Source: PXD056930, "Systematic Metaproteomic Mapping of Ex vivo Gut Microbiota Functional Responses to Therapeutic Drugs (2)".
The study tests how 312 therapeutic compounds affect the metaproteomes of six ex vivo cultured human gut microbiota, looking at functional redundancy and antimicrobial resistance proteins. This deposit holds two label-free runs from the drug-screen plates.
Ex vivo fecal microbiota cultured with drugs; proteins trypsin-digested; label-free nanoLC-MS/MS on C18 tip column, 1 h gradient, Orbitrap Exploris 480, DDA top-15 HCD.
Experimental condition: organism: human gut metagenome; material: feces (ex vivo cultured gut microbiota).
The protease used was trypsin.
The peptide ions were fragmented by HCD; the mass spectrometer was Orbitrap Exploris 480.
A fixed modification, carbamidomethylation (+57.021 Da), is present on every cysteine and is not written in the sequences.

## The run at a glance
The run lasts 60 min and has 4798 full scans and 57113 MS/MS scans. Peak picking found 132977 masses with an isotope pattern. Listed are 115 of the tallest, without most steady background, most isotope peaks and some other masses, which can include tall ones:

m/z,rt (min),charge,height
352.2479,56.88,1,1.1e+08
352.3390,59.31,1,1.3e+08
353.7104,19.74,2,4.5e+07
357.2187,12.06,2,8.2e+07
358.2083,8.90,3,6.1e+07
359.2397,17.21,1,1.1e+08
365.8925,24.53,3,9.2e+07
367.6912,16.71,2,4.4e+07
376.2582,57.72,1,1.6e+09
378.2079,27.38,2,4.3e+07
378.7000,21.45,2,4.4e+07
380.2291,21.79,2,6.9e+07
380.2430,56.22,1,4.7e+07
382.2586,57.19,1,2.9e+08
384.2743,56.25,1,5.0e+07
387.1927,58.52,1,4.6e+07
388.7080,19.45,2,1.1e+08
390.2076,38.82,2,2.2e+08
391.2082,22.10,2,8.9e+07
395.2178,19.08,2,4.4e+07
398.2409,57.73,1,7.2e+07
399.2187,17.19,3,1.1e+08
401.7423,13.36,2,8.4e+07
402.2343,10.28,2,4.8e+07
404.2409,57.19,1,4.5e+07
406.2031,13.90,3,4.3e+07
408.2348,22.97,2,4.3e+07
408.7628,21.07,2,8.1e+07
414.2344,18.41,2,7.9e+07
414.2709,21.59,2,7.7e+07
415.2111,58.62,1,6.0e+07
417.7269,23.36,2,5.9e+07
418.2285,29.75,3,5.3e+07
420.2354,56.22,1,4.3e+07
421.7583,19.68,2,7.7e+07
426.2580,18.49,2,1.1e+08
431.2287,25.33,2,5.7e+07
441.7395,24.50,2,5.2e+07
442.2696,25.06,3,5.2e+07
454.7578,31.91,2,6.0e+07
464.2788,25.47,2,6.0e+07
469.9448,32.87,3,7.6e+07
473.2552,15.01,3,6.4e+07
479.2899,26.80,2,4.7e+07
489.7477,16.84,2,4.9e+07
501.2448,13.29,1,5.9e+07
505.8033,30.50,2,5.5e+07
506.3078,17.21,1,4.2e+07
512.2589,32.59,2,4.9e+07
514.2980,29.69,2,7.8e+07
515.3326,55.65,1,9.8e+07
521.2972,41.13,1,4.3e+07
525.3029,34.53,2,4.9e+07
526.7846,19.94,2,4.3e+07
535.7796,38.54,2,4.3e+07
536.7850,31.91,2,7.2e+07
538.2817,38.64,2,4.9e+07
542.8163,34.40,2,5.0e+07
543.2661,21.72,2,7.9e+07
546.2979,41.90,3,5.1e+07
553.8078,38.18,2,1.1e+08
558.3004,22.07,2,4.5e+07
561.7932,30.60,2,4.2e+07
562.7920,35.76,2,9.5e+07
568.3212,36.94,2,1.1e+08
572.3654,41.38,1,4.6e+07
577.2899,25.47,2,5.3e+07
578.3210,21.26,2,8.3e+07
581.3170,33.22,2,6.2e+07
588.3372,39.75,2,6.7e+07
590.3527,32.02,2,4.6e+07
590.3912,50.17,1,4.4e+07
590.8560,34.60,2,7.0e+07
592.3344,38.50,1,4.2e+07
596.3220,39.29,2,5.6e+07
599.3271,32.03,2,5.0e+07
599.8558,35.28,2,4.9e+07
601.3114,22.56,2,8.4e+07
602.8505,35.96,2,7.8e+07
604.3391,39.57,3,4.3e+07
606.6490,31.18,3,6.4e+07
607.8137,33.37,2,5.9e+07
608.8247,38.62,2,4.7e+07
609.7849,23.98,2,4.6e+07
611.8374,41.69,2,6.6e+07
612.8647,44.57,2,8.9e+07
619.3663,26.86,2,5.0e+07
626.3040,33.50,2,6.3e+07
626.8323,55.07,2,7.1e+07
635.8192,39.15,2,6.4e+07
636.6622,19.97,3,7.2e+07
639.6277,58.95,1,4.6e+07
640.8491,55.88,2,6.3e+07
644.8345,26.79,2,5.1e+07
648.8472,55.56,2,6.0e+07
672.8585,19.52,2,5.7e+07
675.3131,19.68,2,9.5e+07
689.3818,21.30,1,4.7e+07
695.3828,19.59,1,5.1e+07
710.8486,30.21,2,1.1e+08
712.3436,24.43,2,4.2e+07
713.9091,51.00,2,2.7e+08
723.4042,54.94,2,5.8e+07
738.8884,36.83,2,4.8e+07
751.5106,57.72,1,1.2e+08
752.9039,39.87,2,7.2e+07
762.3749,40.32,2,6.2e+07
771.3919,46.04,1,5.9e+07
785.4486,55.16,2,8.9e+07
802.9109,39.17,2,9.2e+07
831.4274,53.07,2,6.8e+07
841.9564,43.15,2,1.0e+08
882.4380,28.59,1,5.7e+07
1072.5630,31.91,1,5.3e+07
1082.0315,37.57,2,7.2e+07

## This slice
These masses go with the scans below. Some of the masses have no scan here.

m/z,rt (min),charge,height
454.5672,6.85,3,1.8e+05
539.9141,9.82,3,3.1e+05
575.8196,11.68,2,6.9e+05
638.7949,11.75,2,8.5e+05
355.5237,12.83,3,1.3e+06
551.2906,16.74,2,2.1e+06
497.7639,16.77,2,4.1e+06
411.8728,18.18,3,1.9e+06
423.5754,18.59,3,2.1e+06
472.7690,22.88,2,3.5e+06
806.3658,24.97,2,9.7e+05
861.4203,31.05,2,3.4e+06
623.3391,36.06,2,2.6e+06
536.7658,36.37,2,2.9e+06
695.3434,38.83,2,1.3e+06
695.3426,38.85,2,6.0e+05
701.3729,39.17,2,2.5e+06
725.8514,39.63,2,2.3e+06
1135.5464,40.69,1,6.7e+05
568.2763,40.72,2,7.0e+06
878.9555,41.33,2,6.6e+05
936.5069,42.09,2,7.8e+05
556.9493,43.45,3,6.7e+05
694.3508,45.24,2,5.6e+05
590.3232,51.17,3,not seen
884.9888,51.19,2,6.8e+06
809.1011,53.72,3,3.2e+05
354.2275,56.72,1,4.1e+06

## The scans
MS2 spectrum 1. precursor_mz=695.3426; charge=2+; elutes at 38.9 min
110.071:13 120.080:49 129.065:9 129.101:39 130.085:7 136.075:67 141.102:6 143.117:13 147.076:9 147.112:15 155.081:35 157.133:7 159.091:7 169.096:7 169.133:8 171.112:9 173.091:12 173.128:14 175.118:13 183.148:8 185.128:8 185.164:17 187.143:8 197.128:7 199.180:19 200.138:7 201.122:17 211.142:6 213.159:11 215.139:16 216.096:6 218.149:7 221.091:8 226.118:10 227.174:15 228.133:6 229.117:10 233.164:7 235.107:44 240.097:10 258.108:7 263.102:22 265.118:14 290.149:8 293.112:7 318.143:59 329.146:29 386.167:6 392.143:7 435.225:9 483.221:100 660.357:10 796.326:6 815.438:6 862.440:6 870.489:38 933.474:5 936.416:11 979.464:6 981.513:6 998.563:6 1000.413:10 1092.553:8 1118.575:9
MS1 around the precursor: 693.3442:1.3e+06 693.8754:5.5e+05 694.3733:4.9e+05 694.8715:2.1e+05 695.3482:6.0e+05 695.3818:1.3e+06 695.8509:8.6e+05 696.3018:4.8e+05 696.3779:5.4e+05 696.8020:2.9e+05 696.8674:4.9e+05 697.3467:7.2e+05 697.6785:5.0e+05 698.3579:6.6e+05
Fragment assignments: y(1) at 147.112; y(2) at 218.149; y(6) at 660.357; y(8) at 870.489; b(2) at 263.102; b(3) at 392.143; y(1)-H2O at 129.101; y(1)-NH3 at 130.085; y(2)-H2O at 200.138; y(2)-NH3 at 201.122; y(9)-NH3 at 981.513; a(2) at 235.107; imm F at 120.080
Leading candidate: DFEQPIAELEAK (90%)

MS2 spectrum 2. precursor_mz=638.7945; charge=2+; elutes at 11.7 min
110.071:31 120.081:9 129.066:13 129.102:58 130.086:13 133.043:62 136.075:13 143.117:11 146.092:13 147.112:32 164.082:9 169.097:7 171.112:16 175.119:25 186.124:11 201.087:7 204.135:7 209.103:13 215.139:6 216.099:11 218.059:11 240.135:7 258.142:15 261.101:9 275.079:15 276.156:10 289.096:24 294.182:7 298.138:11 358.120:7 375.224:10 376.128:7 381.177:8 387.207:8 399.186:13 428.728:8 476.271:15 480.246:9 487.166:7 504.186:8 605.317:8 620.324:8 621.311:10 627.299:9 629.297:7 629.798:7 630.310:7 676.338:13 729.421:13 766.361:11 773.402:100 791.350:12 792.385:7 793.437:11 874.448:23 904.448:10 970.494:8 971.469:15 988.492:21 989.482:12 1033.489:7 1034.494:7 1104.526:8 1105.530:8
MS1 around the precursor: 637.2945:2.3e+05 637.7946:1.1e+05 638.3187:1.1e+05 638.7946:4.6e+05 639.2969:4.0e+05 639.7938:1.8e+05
Fragment assignments: y(1) at 147.112; y(2) at 276.156; y(3) at 375.224; y(4) at 476.271; y(5) at 605.317; y(7) at 773.402; y(7)^2 at 387.207; y(8) at 874.448; y(9) at 988.492; b(2) at 129.066; b(3) at 289.096; b(5) at 504.186; y(1)-H2O at 129.102; y(1)-NH3 at 130.086; y(2)-H2O at 258.142; y(8)-H2O^2 at 428.728; y(9)-NH3 at 971.469; a(3) at 261.101; int(PA) at 169.097; int(AE) at 201.087; int(NT) at 216.099; int(GC) at 218.059; int(CN) at 275.079; int(PAE) at 298.138; int(CNT-H2O) at 358.120; int(CNT) at 376.128; int(TPAE) at 399.186; int(PAETVE) at 627.299; imm C(cam) at 133.043
Leading candidate: AGCNTPAETVEK (99%)

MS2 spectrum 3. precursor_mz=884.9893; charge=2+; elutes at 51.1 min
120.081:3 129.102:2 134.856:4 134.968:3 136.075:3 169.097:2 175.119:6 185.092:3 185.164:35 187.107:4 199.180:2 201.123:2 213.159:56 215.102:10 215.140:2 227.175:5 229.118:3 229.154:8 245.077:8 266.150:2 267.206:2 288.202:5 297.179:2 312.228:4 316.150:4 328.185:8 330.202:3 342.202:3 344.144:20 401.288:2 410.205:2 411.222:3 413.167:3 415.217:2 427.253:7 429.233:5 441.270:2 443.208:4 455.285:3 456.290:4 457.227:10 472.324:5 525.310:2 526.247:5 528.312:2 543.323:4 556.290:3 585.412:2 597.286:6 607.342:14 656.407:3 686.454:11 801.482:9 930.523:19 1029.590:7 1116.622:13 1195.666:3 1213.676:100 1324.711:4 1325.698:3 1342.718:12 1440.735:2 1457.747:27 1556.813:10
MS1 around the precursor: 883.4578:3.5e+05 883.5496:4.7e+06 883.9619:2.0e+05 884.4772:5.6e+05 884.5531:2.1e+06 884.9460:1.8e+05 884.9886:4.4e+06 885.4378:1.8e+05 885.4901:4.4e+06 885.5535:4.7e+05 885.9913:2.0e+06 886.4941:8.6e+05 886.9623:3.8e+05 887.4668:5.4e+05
Fragment assignments: y(1) at 175.119; y(2) at 288.202; y(3) at 401.288; y(4) at 472.324; y(5) at 585.412; y(6) at 686.454; y(7) at 801.482; y(8) at 930.523; y(9) at 1029.590; y(10) at 1116.622; y(11) at 1213.676; y(11)^2 at 607.342; y(12) at 1342.718; y(13) at 1457.747; y(14) at 1556.813; b(2) at 213.159; b(3) at 312.228; b(4) at 427.253; y(11)-H2O at 1195.666; y(12)-H2O at 1324.711; y(12)-NH3 at 1325.698; a(2) at 185.164; int(SV-H2O) at 169.097; int(PS) at 185.092; int(SV) at 187.107; int(IL-CO) at 199.180; int(VE-CO) at 201.123; int(VD) at 215.102; int(TI) at 215.140; int(IL) at 227.175; int(VE) at 229.118; int(DE) at 245.077; int(SVE) at 316.150; int(LVD) at 328.185; int(VDE) at 344.144; int(LVDE) at 457.227
Leading candidate: VLVDEPSVEDTIAILR (99%)

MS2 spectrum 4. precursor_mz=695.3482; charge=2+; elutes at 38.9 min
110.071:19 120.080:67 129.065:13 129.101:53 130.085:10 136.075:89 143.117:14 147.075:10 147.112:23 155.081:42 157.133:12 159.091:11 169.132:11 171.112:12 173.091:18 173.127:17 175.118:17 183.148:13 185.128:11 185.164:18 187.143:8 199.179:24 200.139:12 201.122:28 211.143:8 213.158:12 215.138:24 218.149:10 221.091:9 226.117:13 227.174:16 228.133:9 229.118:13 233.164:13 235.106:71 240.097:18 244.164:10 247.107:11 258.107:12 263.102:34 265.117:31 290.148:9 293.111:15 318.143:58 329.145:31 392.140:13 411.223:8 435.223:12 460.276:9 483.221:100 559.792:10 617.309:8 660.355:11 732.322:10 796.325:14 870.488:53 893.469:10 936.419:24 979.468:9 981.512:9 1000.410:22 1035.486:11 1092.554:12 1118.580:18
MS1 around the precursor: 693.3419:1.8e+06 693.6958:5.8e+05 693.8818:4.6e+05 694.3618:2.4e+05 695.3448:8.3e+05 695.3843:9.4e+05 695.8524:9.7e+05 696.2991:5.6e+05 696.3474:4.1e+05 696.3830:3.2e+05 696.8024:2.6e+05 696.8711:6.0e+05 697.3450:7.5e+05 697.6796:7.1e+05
The same precursor as scan 1 and at about the same time. The peaks in common include that scan's b(2), b(3), y(1), y(2), y(6) and y(8).
Fragment assignments: y(1) at 147.112; y(2) at 218.149; y(4) at 460.276; y(6) at 660.355; y(8) at 870.488; b(2) at 263.102; b(3) at 392.140; y(1)-H2O at 129.101; y(1)-NH3 at 130.085; y(2)-H2O at 200.139; y(2)-NH3 at 201.122; a(2) at 235.106; int(PIAE) at 411.223; imm F at 120.080
Leading candidate: DFEQPIAELEAK (99%)

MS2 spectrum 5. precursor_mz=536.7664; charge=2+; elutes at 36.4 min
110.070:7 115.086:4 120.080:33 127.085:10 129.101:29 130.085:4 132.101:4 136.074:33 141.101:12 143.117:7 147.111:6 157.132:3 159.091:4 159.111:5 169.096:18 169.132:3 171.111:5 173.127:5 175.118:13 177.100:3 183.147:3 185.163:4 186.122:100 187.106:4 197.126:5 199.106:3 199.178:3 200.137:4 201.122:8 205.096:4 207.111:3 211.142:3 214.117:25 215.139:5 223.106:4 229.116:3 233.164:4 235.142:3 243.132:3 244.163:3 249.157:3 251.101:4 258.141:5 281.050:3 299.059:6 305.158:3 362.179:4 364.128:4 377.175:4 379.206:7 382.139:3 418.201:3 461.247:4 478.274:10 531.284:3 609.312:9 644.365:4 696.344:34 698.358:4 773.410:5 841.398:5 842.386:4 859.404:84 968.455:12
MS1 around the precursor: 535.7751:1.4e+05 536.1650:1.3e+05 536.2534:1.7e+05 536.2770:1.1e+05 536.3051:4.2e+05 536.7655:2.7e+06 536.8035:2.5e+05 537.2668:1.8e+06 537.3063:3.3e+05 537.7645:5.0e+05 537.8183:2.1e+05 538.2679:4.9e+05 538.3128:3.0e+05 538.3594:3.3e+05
Fragment assignments: y(1) at 175.118; y(3) at 379.206; y(4) at 478.274; y(5) at 609.312; y(5)^2 at 305.158; y(6) at 696.344; y(7) at 859.404; b(2) at 214.117; b(3) at 377.175; y(3)-NH3 at 362.179; y(4)-NH3 at 461.247; y(7)-H2O at 841.398; y(7)-NH3 at 842.386; a(2) at 186.122; int(GF-CO) at 177.100; int(GF) at 205.096; int(YS-CO) at 223.106; int(YS) at 251.101; int(YSM-H2O) at 364.128; int(YSM) at 382.139; imm F at 120.080; imm Y at 136.074
Leading candidate: NVYSMVGFR (99%)

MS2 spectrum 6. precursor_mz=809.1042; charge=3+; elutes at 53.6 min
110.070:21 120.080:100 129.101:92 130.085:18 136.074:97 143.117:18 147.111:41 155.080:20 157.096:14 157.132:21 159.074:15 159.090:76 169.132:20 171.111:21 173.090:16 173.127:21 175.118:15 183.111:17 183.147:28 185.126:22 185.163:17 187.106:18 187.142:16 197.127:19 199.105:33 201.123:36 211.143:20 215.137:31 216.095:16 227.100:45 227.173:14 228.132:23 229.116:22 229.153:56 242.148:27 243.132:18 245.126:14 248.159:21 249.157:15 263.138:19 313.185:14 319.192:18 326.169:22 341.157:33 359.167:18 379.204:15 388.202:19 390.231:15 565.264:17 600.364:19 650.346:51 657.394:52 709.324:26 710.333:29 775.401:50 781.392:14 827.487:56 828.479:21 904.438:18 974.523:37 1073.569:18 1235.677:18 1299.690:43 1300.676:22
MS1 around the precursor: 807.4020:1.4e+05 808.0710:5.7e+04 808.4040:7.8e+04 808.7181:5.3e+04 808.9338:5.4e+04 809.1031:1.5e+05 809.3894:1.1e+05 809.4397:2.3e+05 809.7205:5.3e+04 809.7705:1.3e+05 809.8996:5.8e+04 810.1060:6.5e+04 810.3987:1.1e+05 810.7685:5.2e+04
Fragment assignments: y(1) at 147.111; y(2) at 248.159; y(3) at 319.192; y(4) at 390.231; y(6) at 600.364; y(7) at 657.394; y(9) at 827.487; y(10) at 974.523; y(13) at 1299.690; y(13)^2 at 650.346; b(2) at 173.090; b(3) at 359.167; y(1)-H2O at 129.101; y(1)-NH3 at 130.085; y(4)-NH3^2 at 187.106; b(2)-H2O at 155.080; b(3)-H2O at 341.157; int(VAG) at 228.132; int(GAL) at 242.148; int(AGAL) at 313.185; int(VEP) at 326.169; imm W at 159.090
Leading candidate: ATWVAGALAGVEPEVM(ox)GLGPIAATK (90%)

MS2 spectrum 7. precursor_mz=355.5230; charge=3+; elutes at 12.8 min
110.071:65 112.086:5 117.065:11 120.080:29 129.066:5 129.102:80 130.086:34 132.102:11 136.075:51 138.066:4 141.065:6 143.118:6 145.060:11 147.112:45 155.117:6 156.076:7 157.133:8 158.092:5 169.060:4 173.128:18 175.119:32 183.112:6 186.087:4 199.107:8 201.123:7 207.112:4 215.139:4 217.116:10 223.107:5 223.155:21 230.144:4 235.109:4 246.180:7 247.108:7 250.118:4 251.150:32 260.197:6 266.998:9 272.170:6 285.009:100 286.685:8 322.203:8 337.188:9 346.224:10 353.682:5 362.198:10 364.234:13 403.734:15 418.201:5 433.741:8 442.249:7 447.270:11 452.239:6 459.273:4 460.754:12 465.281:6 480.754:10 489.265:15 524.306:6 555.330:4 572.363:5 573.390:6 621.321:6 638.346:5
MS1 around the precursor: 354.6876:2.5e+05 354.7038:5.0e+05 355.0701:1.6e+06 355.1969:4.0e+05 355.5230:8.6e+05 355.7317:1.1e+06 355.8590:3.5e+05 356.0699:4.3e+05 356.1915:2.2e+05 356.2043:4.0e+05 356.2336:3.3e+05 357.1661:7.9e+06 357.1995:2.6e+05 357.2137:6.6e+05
Fragment assignments: y(1) at 175.119; y(4) at 459.273; y(4)^2 at 230.144; y(5) at 572.363; y(5)^2 at 286.685; y(6)^2 at 322.203; y(7)^2 at 403.734; y(8)^2 at 460.754; y(9)^2 at 489.265; b(2) at 145.060; y(1)-NH3 at 158.092; y(4)-NH3 at 442.249; y(5)-NH3 at 555.330; y(8)-NH3^2 at 452.239; y(9)-NH3^2 at 480.754; a(2) at 117.065; imm R-NH3 at 112.086; imm Y at 136.075
Leading candidate: SGNYALAGRR (99%)

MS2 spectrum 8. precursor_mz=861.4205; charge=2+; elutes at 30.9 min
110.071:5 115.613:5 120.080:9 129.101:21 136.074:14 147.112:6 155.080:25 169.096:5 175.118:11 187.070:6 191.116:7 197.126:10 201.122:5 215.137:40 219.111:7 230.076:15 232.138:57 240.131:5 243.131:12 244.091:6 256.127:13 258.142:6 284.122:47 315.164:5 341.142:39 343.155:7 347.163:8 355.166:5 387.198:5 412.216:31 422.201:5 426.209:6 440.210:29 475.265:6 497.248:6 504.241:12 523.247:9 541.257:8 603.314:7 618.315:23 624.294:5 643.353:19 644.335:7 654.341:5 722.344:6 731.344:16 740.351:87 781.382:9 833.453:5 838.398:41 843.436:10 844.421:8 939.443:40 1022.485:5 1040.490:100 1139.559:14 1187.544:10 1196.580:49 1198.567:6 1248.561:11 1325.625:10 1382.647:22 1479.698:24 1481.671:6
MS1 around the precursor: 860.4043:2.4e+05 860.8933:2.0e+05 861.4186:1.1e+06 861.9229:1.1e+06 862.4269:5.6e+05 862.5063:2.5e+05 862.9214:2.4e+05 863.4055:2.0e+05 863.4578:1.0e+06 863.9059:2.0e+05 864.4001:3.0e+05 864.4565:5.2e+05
Fragment assignments: y(1) at 175.118; y(2) at 232.138; y(3) at 347.163; y(6) at 618.315; y(7) at 781.382; y(8) at 838.398; y(9) at 939.443; y(10) at 1040.490; y(11) at 1139.559; y(12) at 1196.580; y(13) at 1325.625; y(14) at 1382.647; y(15) at 1479.698; y(15)^2 at 740.351; b(2) at 243.131; y(10)-H2O at 1022.485; y(15)-H2O^2 at 731.344; a(2) at 215.137; int(PG) at 155.080; int(GE) at 187.070; int(VT) at 201.122; int(GVT-H2O) at 240.131; int(GEG) at 244.091; int(GVT) at 258.142; int(PGE) at 284.122; int(PGEG) at 341.142; int(GEGV) at 343.155; int(PGEGV) at 440.210; int(PGEGVT) at 541.257; imm Y at 136.074
Leading candidate: ELPGEGVTTGYGTIDGR (99%)

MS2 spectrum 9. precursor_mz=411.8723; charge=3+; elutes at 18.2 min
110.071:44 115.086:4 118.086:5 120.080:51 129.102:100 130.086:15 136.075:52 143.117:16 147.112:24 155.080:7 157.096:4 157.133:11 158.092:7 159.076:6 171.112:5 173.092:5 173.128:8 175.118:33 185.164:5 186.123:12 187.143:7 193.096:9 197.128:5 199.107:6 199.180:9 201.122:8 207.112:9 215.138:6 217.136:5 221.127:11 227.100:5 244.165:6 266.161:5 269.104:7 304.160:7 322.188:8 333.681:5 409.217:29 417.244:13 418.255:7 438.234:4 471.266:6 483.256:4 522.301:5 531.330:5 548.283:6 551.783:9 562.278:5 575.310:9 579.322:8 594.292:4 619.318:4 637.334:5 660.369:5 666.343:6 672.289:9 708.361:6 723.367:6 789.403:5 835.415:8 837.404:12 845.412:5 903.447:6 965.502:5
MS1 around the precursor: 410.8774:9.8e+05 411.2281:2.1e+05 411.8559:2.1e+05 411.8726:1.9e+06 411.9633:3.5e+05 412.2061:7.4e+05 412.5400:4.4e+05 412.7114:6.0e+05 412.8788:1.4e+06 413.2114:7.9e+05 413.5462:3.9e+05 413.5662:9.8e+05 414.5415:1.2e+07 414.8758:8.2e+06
Fragment assignments: y(1) at 175.118; y(2) at 322.188; y(3) at 409.217; y(4) at 522.301; y(5) at 579.322; y(6) at 708.361; y(7) at 837.404; y(8) at 965.502; y(8)^2 at 483.256; y(9)^2 at 551.783; b(2) at 269.104; b(3)^2 at 199.107; y(1)-NH3 at 158.092; imm H at 110.071; imm F at 120.080
Leading candidate: MHKEEGLSFR (99%)

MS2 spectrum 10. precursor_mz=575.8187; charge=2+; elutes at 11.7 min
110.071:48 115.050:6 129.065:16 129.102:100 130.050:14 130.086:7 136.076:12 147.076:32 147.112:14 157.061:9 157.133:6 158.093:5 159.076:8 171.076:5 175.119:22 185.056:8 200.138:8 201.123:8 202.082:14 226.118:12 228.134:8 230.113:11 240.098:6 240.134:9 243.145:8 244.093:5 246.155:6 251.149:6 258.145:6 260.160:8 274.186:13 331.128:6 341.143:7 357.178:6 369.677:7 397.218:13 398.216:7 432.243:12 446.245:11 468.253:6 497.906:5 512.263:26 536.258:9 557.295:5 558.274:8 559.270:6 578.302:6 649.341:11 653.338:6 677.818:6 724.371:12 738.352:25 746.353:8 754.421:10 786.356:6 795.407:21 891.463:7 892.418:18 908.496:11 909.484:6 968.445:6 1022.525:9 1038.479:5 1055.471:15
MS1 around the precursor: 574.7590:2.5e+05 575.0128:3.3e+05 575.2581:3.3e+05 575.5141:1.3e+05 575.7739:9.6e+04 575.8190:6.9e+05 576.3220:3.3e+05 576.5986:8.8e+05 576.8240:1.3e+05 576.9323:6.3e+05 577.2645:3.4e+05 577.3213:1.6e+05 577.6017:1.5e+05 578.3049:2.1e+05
Fragment assignments: y(1) at 147.076; y(2) at 260.160; y(3) at 397.218; y(4) at 468.253; y(6) at 653.338; y(7) at 724.371; y(8) at 795.407; y(8)^2 at 398.216; y(9) at 908.496; y(10) at 1022.525; b(2) at 243.145; b(8) at 754.421; b(9) at 891.463; b(9)^2 at 446.245; y(1)-H2O at 129.065; y(1)-NH3 at 130.050; b(2)-NH3 at 226.118; imm H at 110.071
Leading candidate: KNIAAGQAHIQ (99%)

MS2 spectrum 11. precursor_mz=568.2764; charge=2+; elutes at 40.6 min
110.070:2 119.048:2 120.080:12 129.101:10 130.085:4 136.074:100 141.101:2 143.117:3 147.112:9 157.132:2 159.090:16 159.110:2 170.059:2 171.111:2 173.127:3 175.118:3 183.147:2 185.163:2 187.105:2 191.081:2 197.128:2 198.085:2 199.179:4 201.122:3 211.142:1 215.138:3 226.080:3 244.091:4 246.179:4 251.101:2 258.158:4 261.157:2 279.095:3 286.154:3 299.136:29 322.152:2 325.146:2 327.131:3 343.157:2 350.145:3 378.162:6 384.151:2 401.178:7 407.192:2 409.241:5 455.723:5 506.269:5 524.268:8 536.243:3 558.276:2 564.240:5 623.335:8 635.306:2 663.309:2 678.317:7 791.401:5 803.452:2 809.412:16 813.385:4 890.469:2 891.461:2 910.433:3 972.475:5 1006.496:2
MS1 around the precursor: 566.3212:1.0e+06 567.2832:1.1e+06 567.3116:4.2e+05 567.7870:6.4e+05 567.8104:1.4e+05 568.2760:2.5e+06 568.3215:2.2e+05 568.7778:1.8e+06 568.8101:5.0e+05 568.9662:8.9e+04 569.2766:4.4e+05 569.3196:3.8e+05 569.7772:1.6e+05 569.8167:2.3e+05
Fragment assignments: y(1) at 147.112; y(2) at 246.179; y(3) at 409.241; y(4) at 524.268; y(5) at 623.335; y(6) at 809.412; y(7) at 972.475; b(2) at 327.131; y(1)-H2O at 129.101; y(1)-NH3 at 130.085; y(6)-H2O at 791.401; a(2) at 299.136; int(DY-CO) at 251.101; int(WV-CO) at 258.158; int(DY) at 279.095; int(WV) at 286.154; int(YW-CO) at 322.152; int(YW) at 350.145; int(VDY) at 378.162; int(WVD) at 401.178; int(YWVD) at 564.240; imm Y at 136.074; imm W at 159.090
Leading candidate: YYWVDYVK (99%)
Probable second peptide in the scan: QDVLGDLMSR (2+, m/z 567.29): y(1) at 175.118; b(2) at 244.091; b(3) at 343.157; y(4) at 506.269; y(6) at 678.317; y(8) at 890.469

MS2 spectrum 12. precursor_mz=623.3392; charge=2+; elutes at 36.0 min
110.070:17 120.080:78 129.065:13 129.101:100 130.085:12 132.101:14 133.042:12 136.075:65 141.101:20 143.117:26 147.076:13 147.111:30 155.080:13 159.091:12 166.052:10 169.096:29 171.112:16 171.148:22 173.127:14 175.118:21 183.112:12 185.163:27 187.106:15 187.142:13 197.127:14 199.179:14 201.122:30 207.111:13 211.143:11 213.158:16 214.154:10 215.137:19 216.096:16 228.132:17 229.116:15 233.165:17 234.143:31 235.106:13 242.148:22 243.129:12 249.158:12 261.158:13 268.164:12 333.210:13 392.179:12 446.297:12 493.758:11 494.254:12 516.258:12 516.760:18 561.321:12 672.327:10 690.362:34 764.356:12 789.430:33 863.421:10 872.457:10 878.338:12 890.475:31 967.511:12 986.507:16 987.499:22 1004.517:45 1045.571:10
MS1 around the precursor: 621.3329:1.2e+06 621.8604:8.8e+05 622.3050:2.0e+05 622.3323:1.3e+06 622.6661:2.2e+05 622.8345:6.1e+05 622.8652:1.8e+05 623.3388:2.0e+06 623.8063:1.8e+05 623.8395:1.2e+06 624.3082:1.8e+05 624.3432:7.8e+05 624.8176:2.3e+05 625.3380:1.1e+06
Fragment assignments: y(1) at 147.111; y(2) at 234.143; y(3) at 333.210; y(4) at 446.297; y(5) at 561.321; y(6) at 690.362; y(7) at 789.430; y(8) at 890.475; y(9) at 1004.517; b(2) at 129.065; b(3) at 242.148; y(1)-H2O at 129.101; y(1)-NH3 at 130.085; y(8)-H2O at 872.457; y(9)-H2O at 986.507; y(9)-NH3 at 987.499; y(9)-H2O^2 at 493.758; y(9)-NH3^2 at 494.254; a(3) at 214.154
Leading candidate: AGINTVEDLVSK (99%)

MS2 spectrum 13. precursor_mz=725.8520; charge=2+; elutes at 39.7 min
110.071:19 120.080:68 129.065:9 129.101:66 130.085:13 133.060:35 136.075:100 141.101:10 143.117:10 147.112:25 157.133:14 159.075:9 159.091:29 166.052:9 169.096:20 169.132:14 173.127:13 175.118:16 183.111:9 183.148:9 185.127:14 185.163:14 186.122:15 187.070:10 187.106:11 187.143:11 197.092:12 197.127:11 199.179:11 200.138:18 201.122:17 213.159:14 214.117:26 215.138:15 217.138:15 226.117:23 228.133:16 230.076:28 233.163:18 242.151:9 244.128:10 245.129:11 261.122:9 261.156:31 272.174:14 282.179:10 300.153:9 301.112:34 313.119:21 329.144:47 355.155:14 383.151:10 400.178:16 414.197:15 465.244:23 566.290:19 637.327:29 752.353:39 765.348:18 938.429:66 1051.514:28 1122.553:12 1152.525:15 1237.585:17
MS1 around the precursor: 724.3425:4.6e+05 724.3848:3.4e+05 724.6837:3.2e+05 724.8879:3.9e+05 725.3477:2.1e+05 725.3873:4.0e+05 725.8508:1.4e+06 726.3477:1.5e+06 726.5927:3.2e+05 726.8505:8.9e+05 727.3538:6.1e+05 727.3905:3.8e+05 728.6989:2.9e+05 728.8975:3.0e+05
Fragment assignments: y(1) at 147.112; y(2) at 261.156; y(4) at 465.244; y(5) at 566.290; y(6) at 637.327; y(7) at 752.353; y(8) at 938.429; y(9) at 1051.514; y(10) at 1122.553; y(11) at 1237.585; b(2) at 214.117; b(3) at 329.144; b(4) at 400.178; y(1)-H2O at 129.101; y(1)-NH3 at 130.085; y(2)-NH3 at 244.128; b(2)-NH3 at 197.092; b(4)-NH3 at 383.151; a(2) at 186.122; int(AL-CO) at 157.133; int(TG) at 159.075; int(AL) at 185.127; int(DA) at 187.070; int(ND) at 230.076; int(DAL) at 300.153; int(NDA) at 301.112; int(NDAL) at 414.197; imm F at 120.080; imm W at 159.091
Leading candidate: VNDALWDATGFNK (99%)

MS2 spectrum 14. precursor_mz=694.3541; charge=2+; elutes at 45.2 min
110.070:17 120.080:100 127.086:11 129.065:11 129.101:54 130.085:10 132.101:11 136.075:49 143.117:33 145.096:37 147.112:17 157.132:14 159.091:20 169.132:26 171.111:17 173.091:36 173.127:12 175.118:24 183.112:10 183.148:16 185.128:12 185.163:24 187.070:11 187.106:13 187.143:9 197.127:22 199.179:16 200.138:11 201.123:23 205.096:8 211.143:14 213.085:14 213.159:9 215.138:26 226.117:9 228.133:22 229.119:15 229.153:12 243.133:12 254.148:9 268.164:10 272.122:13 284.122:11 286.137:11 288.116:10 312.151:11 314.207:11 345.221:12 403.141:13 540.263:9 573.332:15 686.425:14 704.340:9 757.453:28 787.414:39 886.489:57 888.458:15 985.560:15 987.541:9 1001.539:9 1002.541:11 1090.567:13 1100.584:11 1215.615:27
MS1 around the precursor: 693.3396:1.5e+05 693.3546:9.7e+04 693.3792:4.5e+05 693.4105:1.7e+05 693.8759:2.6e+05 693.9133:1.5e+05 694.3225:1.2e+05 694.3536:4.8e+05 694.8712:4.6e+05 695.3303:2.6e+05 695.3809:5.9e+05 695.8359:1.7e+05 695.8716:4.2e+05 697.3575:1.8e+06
Fragment assignments: y(1) at 175.118; y(3) at 345.221; y(5) at 573.332; y(6) at 686.425; y(7) at 757.453; y(8) at 886.489; y(9) at 985.560; y(10) at 1100.584; y(11) at 1215.615; b(2) at 173.091; b(3) at 288.116; b(4) at 403.141; a(2) at 145.096; int(VEG) at 286.137
Leading candidate: TADDVEALVEGIR (99%)

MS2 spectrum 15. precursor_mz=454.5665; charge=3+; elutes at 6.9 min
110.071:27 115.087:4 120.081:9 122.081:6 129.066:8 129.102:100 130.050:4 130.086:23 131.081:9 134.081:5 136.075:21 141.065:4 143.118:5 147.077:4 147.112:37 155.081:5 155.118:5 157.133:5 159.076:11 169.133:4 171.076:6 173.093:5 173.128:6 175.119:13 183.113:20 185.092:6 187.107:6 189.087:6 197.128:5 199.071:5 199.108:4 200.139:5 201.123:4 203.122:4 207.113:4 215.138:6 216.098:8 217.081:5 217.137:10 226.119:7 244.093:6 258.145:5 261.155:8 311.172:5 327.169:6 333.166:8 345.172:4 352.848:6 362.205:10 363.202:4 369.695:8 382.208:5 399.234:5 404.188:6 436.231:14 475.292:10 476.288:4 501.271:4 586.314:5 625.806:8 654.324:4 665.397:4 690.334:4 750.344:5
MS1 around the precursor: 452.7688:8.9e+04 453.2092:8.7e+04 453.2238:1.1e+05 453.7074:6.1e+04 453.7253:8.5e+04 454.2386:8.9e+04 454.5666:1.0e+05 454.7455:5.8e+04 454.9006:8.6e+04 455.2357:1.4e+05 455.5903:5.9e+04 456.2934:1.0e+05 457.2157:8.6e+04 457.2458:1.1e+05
Fragment assignments: none
Leading candidate: not identified

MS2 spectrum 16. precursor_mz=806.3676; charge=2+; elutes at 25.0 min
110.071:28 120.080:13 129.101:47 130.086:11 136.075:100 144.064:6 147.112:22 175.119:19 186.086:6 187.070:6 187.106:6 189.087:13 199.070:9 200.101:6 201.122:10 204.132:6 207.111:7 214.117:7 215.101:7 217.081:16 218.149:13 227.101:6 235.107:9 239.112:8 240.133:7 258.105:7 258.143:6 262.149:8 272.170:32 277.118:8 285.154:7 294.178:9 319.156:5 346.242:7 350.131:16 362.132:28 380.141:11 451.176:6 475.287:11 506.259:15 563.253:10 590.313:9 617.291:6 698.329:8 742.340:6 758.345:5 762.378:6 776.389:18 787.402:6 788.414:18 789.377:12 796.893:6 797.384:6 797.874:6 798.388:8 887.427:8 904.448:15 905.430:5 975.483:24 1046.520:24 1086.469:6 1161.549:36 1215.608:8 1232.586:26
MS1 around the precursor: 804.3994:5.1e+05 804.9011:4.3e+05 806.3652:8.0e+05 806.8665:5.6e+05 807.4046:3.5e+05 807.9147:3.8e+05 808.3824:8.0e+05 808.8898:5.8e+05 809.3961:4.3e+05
Fragment assignments: y(1) at 147.112; y(2) at 218.149; y(3) at 346.242; y(4) at 475.287; y(5) at 590.313; y(6) at 776.389; y(7) at 904.448; y(8) at 975.483; y(9) at 1046.520; y(10) at 1161.549; y(11) at 1232.586; y(12)^2 at 698.329; b(2) at 217.081; b(3) at 380.141; b(4) at 451.176; y(1)-H2O at 129.101; y(1)-NH3 at 130.086; y(2)-NH3 at 201.122; y(7)-NH3 at 887.427; b(2)-H2O at 199.070; b(3)-H2O at 362.132; a(2) at 189.087; int(AD) at 187.070; int(AQ) at 200.101; int(YA-CO) at 207.111; int(YA) at 235.107; int(EK-H2O) at 240.133; int(ADA) at 258.105; int(EK) at 258.143; int(YAD) at 350.131; imm Y at 136.075
Leading candidate: DTYADAAQWDEKAK (99%)

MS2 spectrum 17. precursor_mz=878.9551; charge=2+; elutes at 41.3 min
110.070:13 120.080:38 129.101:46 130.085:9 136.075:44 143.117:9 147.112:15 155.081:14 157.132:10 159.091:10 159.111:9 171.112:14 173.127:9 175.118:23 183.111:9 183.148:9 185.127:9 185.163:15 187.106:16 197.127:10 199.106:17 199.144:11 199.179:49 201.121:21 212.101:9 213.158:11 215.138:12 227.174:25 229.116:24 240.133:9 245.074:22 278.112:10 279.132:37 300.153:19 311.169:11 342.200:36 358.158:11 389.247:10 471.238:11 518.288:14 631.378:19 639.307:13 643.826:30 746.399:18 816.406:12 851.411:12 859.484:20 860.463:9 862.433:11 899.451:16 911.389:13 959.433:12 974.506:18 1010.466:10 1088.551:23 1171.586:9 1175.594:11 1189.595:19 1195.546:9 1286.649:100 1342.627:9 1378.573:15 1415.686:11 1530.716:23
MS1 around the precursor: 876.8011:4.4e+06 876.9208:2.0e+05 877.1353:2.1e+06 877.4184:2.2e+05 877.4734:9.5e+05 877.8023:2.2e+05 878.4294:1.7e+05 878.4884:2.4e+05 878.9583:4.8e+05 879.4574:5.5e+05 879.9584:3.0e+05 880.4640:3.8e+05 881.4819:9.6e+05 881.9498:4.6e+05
Fragment assignments: y(1) at 175.118; y(3) at 389.247; y(4) at 518.288; y(5) at 631.378; y(6) at 746.399; y(7) at 859.484; y(8) at 974.506; y(9) at 1088.551; y(10) at 1189.595; y(11) at 1286.649; y(11)^2 at 643.826; y(12) at 1415.686; y(13) at 1530.716; b(2) at 227.174; b(3) at 342.200; b(4) at 471.238; y(10)-H2O at 1171.586; a(2) at 199.179; int(PT-CO) at 171.112; int(TL-H2O) at 197.127; int(PT) at 199.106; int(LD-CO) at 201.121; int(TL) at 215.138; int(LD) at 229.116; int(DE) at 245.074; int(LDE) at 358.158
Leading candidate: LLDEPTNDLDIETLR (99%)

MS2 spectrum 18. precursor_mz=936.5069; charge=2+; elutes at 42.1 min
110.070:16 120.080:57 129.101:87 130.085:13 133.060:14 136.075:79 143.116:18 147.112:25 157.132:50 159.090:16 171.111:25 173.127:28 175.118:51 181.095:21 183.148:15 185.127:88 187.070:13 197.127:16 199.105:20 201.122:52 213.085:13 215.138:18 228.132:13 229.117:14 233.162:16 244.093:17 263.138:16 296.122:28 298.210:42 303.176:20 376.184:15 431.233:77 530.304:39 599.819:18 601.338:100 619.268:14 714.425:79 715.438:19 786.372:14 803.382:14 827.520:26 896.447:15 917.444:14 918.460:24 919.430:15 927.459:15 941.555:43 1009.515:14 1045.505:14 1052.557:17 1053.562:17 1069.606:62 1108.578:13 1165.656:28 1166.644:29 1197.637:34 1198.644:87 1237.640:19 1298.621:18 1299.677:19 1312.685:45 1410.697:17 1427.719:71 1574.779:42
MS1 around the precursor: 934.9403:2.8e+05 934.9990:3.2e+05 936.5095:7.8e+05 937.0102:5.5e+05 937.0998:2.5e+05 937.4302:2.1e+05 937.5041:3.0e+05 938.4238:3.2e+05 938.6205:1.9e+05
Fragment assignments: y(1) at 175.118; y(2) at 303.176; y(3) at 431.233; y(4) at 530.304; y(5) at 601.338; y(6) at 714.425; y(8) at 941.555; y(9) at 1069.606; y(10) at 1198.644; y(10)^2 at 599.819; y(11) at 1312.685; y(12) at 1427.719; y(13) at 1574.779; b(2) at 185.127; b(3) at 298.210; b(7) at 803.382; b(9) at 1045.505; y(12)-NH3 at 1410.697; b(7)-NH3 at 786.372; a(2) at 157.132; int(AV-CO) at 143.116; int(AV) at 171.111; int(NI) at 228.132; int(NE) at 244.093; int(LFD) at 376.184; imm F at 120.080
Leading candidate: AILFDNEQNIIAVQQR (99%)

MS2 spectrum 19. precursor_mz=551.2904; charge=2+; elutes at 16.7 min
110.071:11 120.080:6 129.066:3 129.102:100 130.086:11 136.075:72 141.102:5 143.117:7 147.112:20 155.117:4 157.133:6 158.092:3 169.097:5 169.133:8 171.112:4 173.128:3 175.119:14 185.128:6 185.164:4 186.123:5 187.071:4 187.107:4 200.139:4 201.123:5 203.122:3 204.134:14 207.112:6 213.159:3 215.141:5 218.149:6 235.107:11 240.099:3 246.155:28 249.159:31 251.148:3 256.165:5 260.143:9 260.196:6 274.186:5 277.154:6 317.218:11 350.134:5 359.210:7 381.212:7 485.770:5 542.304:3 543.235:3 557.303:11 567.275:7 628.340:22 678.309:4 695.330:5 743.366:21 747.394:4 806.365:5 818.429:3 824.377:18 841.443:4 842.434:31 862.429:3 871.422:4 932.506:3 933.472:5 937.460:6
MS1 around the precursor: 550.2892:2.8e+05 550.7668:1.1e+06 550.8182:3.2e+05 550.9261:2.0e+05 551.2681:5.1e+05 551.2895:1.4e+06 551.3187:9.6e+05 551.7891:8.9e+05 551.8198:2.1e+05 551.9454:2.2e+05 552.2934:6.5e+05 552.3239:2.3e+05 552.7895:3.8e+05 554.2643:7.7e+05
Fragment assignments: y(1) at 175.119; y(2) at 246.155; y(5) at 557.303; y(6) at 628.340; y(7) at 743.366; y(8) at 842.434; y(9)^2 at 485.770; b(2) at 260.143; b(3) at 359.210; y(1)-NH3 at 158.092
Leading candidate: MKVDAPVDAR (99%)

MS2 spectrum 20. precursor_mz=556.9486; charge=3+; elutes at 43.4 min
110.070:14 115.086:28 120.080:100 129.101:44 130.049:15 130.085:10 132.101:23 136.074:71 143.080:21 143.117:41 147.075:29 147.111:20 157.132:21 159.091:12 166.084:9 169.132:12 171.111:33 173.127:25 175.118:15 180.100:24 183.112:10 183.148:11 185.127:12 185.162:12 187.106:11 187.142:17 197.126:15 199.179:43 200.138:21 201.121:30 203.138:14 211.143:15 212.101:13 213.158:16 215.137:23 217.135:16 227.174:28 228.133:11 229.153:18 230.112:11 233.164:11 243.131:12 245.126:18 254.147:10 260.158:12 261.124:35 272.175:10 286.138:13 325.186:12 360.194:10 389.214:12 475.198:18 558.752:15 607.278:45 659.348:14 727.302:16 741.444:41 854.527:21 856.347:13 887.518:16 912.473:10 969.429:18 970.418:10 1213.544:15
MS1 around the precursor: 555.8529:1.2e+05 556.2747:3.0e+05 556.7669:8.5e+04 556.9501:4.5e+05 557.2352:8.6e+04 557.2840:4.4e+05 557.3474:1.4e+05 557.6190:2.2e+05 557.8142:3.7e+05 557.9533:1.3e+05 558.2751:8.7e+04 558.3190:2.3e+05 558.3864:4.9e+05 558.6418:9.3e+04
Fragment assignments: y(1) at 175.118; y(3) at 360.194; y(6) at 727.302; y(7) at 856.347; y(8) at 969.429; y(9)^2 at 558.752; y(10) at 1213.544; y(10)^2 at 607.278; b(2) at 143.080; b(3) at 230.112; b(3)-H2O at 212.101; b(4)-H2O at 325.186; a(2) at 115.086; imm H at 110.070; imm F at 120.080
Leading candidate: AASLIPFLEHDDANR (99%)

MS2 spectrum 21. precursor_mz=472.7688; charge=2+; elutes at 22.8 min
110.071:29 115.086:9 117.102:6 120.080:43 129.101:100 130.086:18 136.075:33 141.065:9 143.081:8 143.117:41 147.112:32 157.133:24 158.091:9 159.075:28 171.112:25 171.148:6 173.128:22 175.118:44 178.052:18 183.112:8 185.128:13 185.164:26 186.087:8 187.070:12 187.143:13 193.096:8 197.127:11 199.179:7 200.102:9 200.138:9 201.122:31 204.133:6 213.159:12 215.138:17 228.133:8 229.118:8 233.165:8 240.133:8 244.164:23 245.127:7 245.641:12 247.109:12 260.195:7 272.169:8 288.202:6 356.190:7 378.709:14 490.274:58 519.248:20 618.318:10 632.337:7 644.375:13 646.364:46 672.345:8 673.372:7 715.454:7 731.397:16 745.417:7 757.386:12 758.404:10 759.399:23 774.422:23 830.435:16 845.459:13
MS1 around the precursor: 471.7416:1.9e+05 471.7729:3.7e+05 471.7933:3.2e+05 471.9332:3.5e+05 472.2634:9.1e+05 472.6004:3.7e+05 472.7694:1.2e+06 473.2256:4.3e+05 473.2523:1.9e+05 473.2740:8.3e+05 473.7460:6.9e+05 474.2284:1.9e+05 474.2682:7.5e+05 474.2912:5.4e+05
Fragment assignments: y(1) at 175.118; y(4) at 490.274; y(4)^2 at 245.641; y(6) at 646.364; y(7) at 774.422; y(8) at 845.459; b(2) at 171.112; b(4) at 356.190; y(1)-NH3 at 158.091; a(2) at 143.117; imm F at 120.080
Leading candidate: VAQGVPFAR (99%)

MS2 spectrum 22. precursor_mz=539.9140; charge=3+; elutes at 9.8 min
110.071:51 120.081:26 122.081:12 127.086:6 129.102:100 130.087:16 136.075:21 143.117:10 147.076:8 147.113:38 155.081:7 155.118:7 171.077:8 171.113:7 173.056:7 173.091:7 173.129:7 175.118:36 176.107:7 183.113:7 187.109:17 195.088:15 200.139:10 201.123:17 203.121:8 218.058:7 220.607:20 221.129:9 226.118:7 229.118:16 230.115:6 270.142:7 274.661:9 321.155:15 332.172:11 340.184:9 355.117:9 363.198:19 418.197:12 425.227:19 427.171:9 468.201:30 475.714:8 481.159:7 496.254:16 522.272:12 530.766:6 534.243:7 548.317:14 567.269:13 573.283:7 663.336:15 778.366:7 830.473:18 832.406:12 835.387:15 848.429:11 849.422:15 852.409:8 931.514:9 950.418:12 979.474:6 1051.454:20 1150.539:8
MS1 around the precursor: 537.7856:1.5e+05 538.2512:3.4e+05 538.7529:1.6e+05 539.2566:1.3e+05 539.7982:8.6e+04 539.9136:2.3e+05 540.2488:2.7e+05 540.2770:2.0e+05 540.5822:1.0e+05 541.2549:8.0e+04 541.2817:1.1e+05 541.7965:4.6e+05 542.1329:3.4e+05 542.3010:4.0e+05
Fragment assignments: y(1) at 175.118; y(3) at 363.198; y(5) at 548.317; y(5)^2 at 274.661; y(6) at 663.336; y(6)^2 at 332.172; y(7) at 778.366; y(8) at 835.387; y(8)^2 at 418.197; y(9) at 950.418; y(9)^2 at 475.714; y(10) at 1051.454; y(11) at 1150.539; b(2) at 195.088; b(3) at 355.117; b(4) at 468.201; b(5) at 567.269; p-NH3^3 at 534.243; imm H at 110.071
Leading candidate: HGCIVTDGDDGKTSR (99%)

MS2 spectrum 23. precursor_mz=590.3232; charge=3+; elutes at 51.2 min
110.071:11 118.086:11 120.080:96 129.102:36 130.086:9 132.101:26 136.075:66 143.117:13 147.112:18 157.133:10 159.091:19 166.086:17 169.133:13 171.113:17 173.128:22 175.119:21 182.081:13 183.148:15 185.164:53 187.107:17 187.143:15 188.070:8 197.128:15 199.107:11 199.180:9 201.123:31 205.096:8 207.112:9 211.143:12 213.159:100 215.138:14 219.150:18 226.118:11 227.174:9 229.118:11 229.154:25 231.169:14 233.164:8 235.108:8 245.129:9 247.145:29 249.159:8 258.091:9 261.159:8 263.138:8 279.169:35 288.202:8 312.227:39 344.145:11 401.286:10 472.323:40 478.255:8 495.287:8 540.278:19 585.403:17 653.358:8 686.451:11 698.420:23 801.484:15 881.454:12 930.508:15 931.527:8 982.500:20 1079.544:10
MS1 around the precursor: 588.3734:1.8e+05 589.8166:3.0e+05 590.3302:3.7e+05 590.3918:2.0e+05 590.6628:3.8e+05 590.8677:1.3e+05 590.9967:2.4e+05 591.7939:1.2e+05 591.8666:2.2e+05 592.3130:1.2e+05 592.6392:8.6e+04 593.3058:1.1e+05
Same neutral mass as scan 3, in a different charge state and at about the same time. Recurring here: that scan's b(3), y(1), y(2), y(3), y(4), y(5), y(6) and y(7).
Fragment assignments: y(1) at 175.119; y(2) at 288.202; y(3) at 401.286; y(4) at 472.323; y(5) at 585.403; y(6) at 686.451; y(7) at 801.484; b(2) at 213.159; b(3) at 312.227; a(2) at 185.164; int(VDE) at 344.145
Leading candidate: VLVDEPSVEDTIAILR (90%)

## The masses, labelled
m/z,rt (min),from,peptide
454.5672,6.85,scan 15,unassigned
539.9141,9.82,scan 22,HGCIVTDGDDGKTSR
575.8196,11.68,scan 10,KNIAAGQAHIQ
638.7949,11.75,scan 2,AGCNTPAETVEK
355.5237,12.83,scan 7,SGNYALAGRR
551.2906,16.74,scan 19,MKVDAPVDAR
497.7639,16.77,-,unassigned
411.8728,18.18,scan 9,MHKEEGLSFR
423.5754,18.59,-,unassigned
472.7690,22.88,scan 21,VAQGVPFAR
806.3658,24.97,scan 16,DTYADAAQWDEKAK
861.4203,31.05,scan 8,ELPGEGVTTGYGTIDGR
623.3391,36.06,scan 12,AGINTVEDLVSK
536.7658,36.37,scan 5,NVYSMVGFR
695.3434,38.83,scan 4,DFEQPIAELEAK
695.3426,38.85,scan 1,DFEQPIAELEAK
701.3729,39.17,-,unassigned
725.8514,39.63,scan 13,VNDALWDATGFNK
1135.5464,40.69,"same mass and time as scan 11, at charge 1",YYWVDYVK
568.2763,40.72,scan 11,YYWVDYVK
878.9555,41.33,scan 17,LLDEPTNDLDIETLR
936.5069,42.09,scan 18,AILFDNEQNIIAVQQR
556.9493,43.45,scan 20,AASLIPFLEHDDANR
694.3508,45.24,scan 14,TADDVEALVEGIR
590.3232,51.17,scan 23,VLVDEPSVEDTIAILR
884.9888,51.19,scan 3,VLVDEPSVEDTIAILR
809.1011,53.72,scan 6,ATWVAGALAGVEPEVM(ox)GLGPIAATK
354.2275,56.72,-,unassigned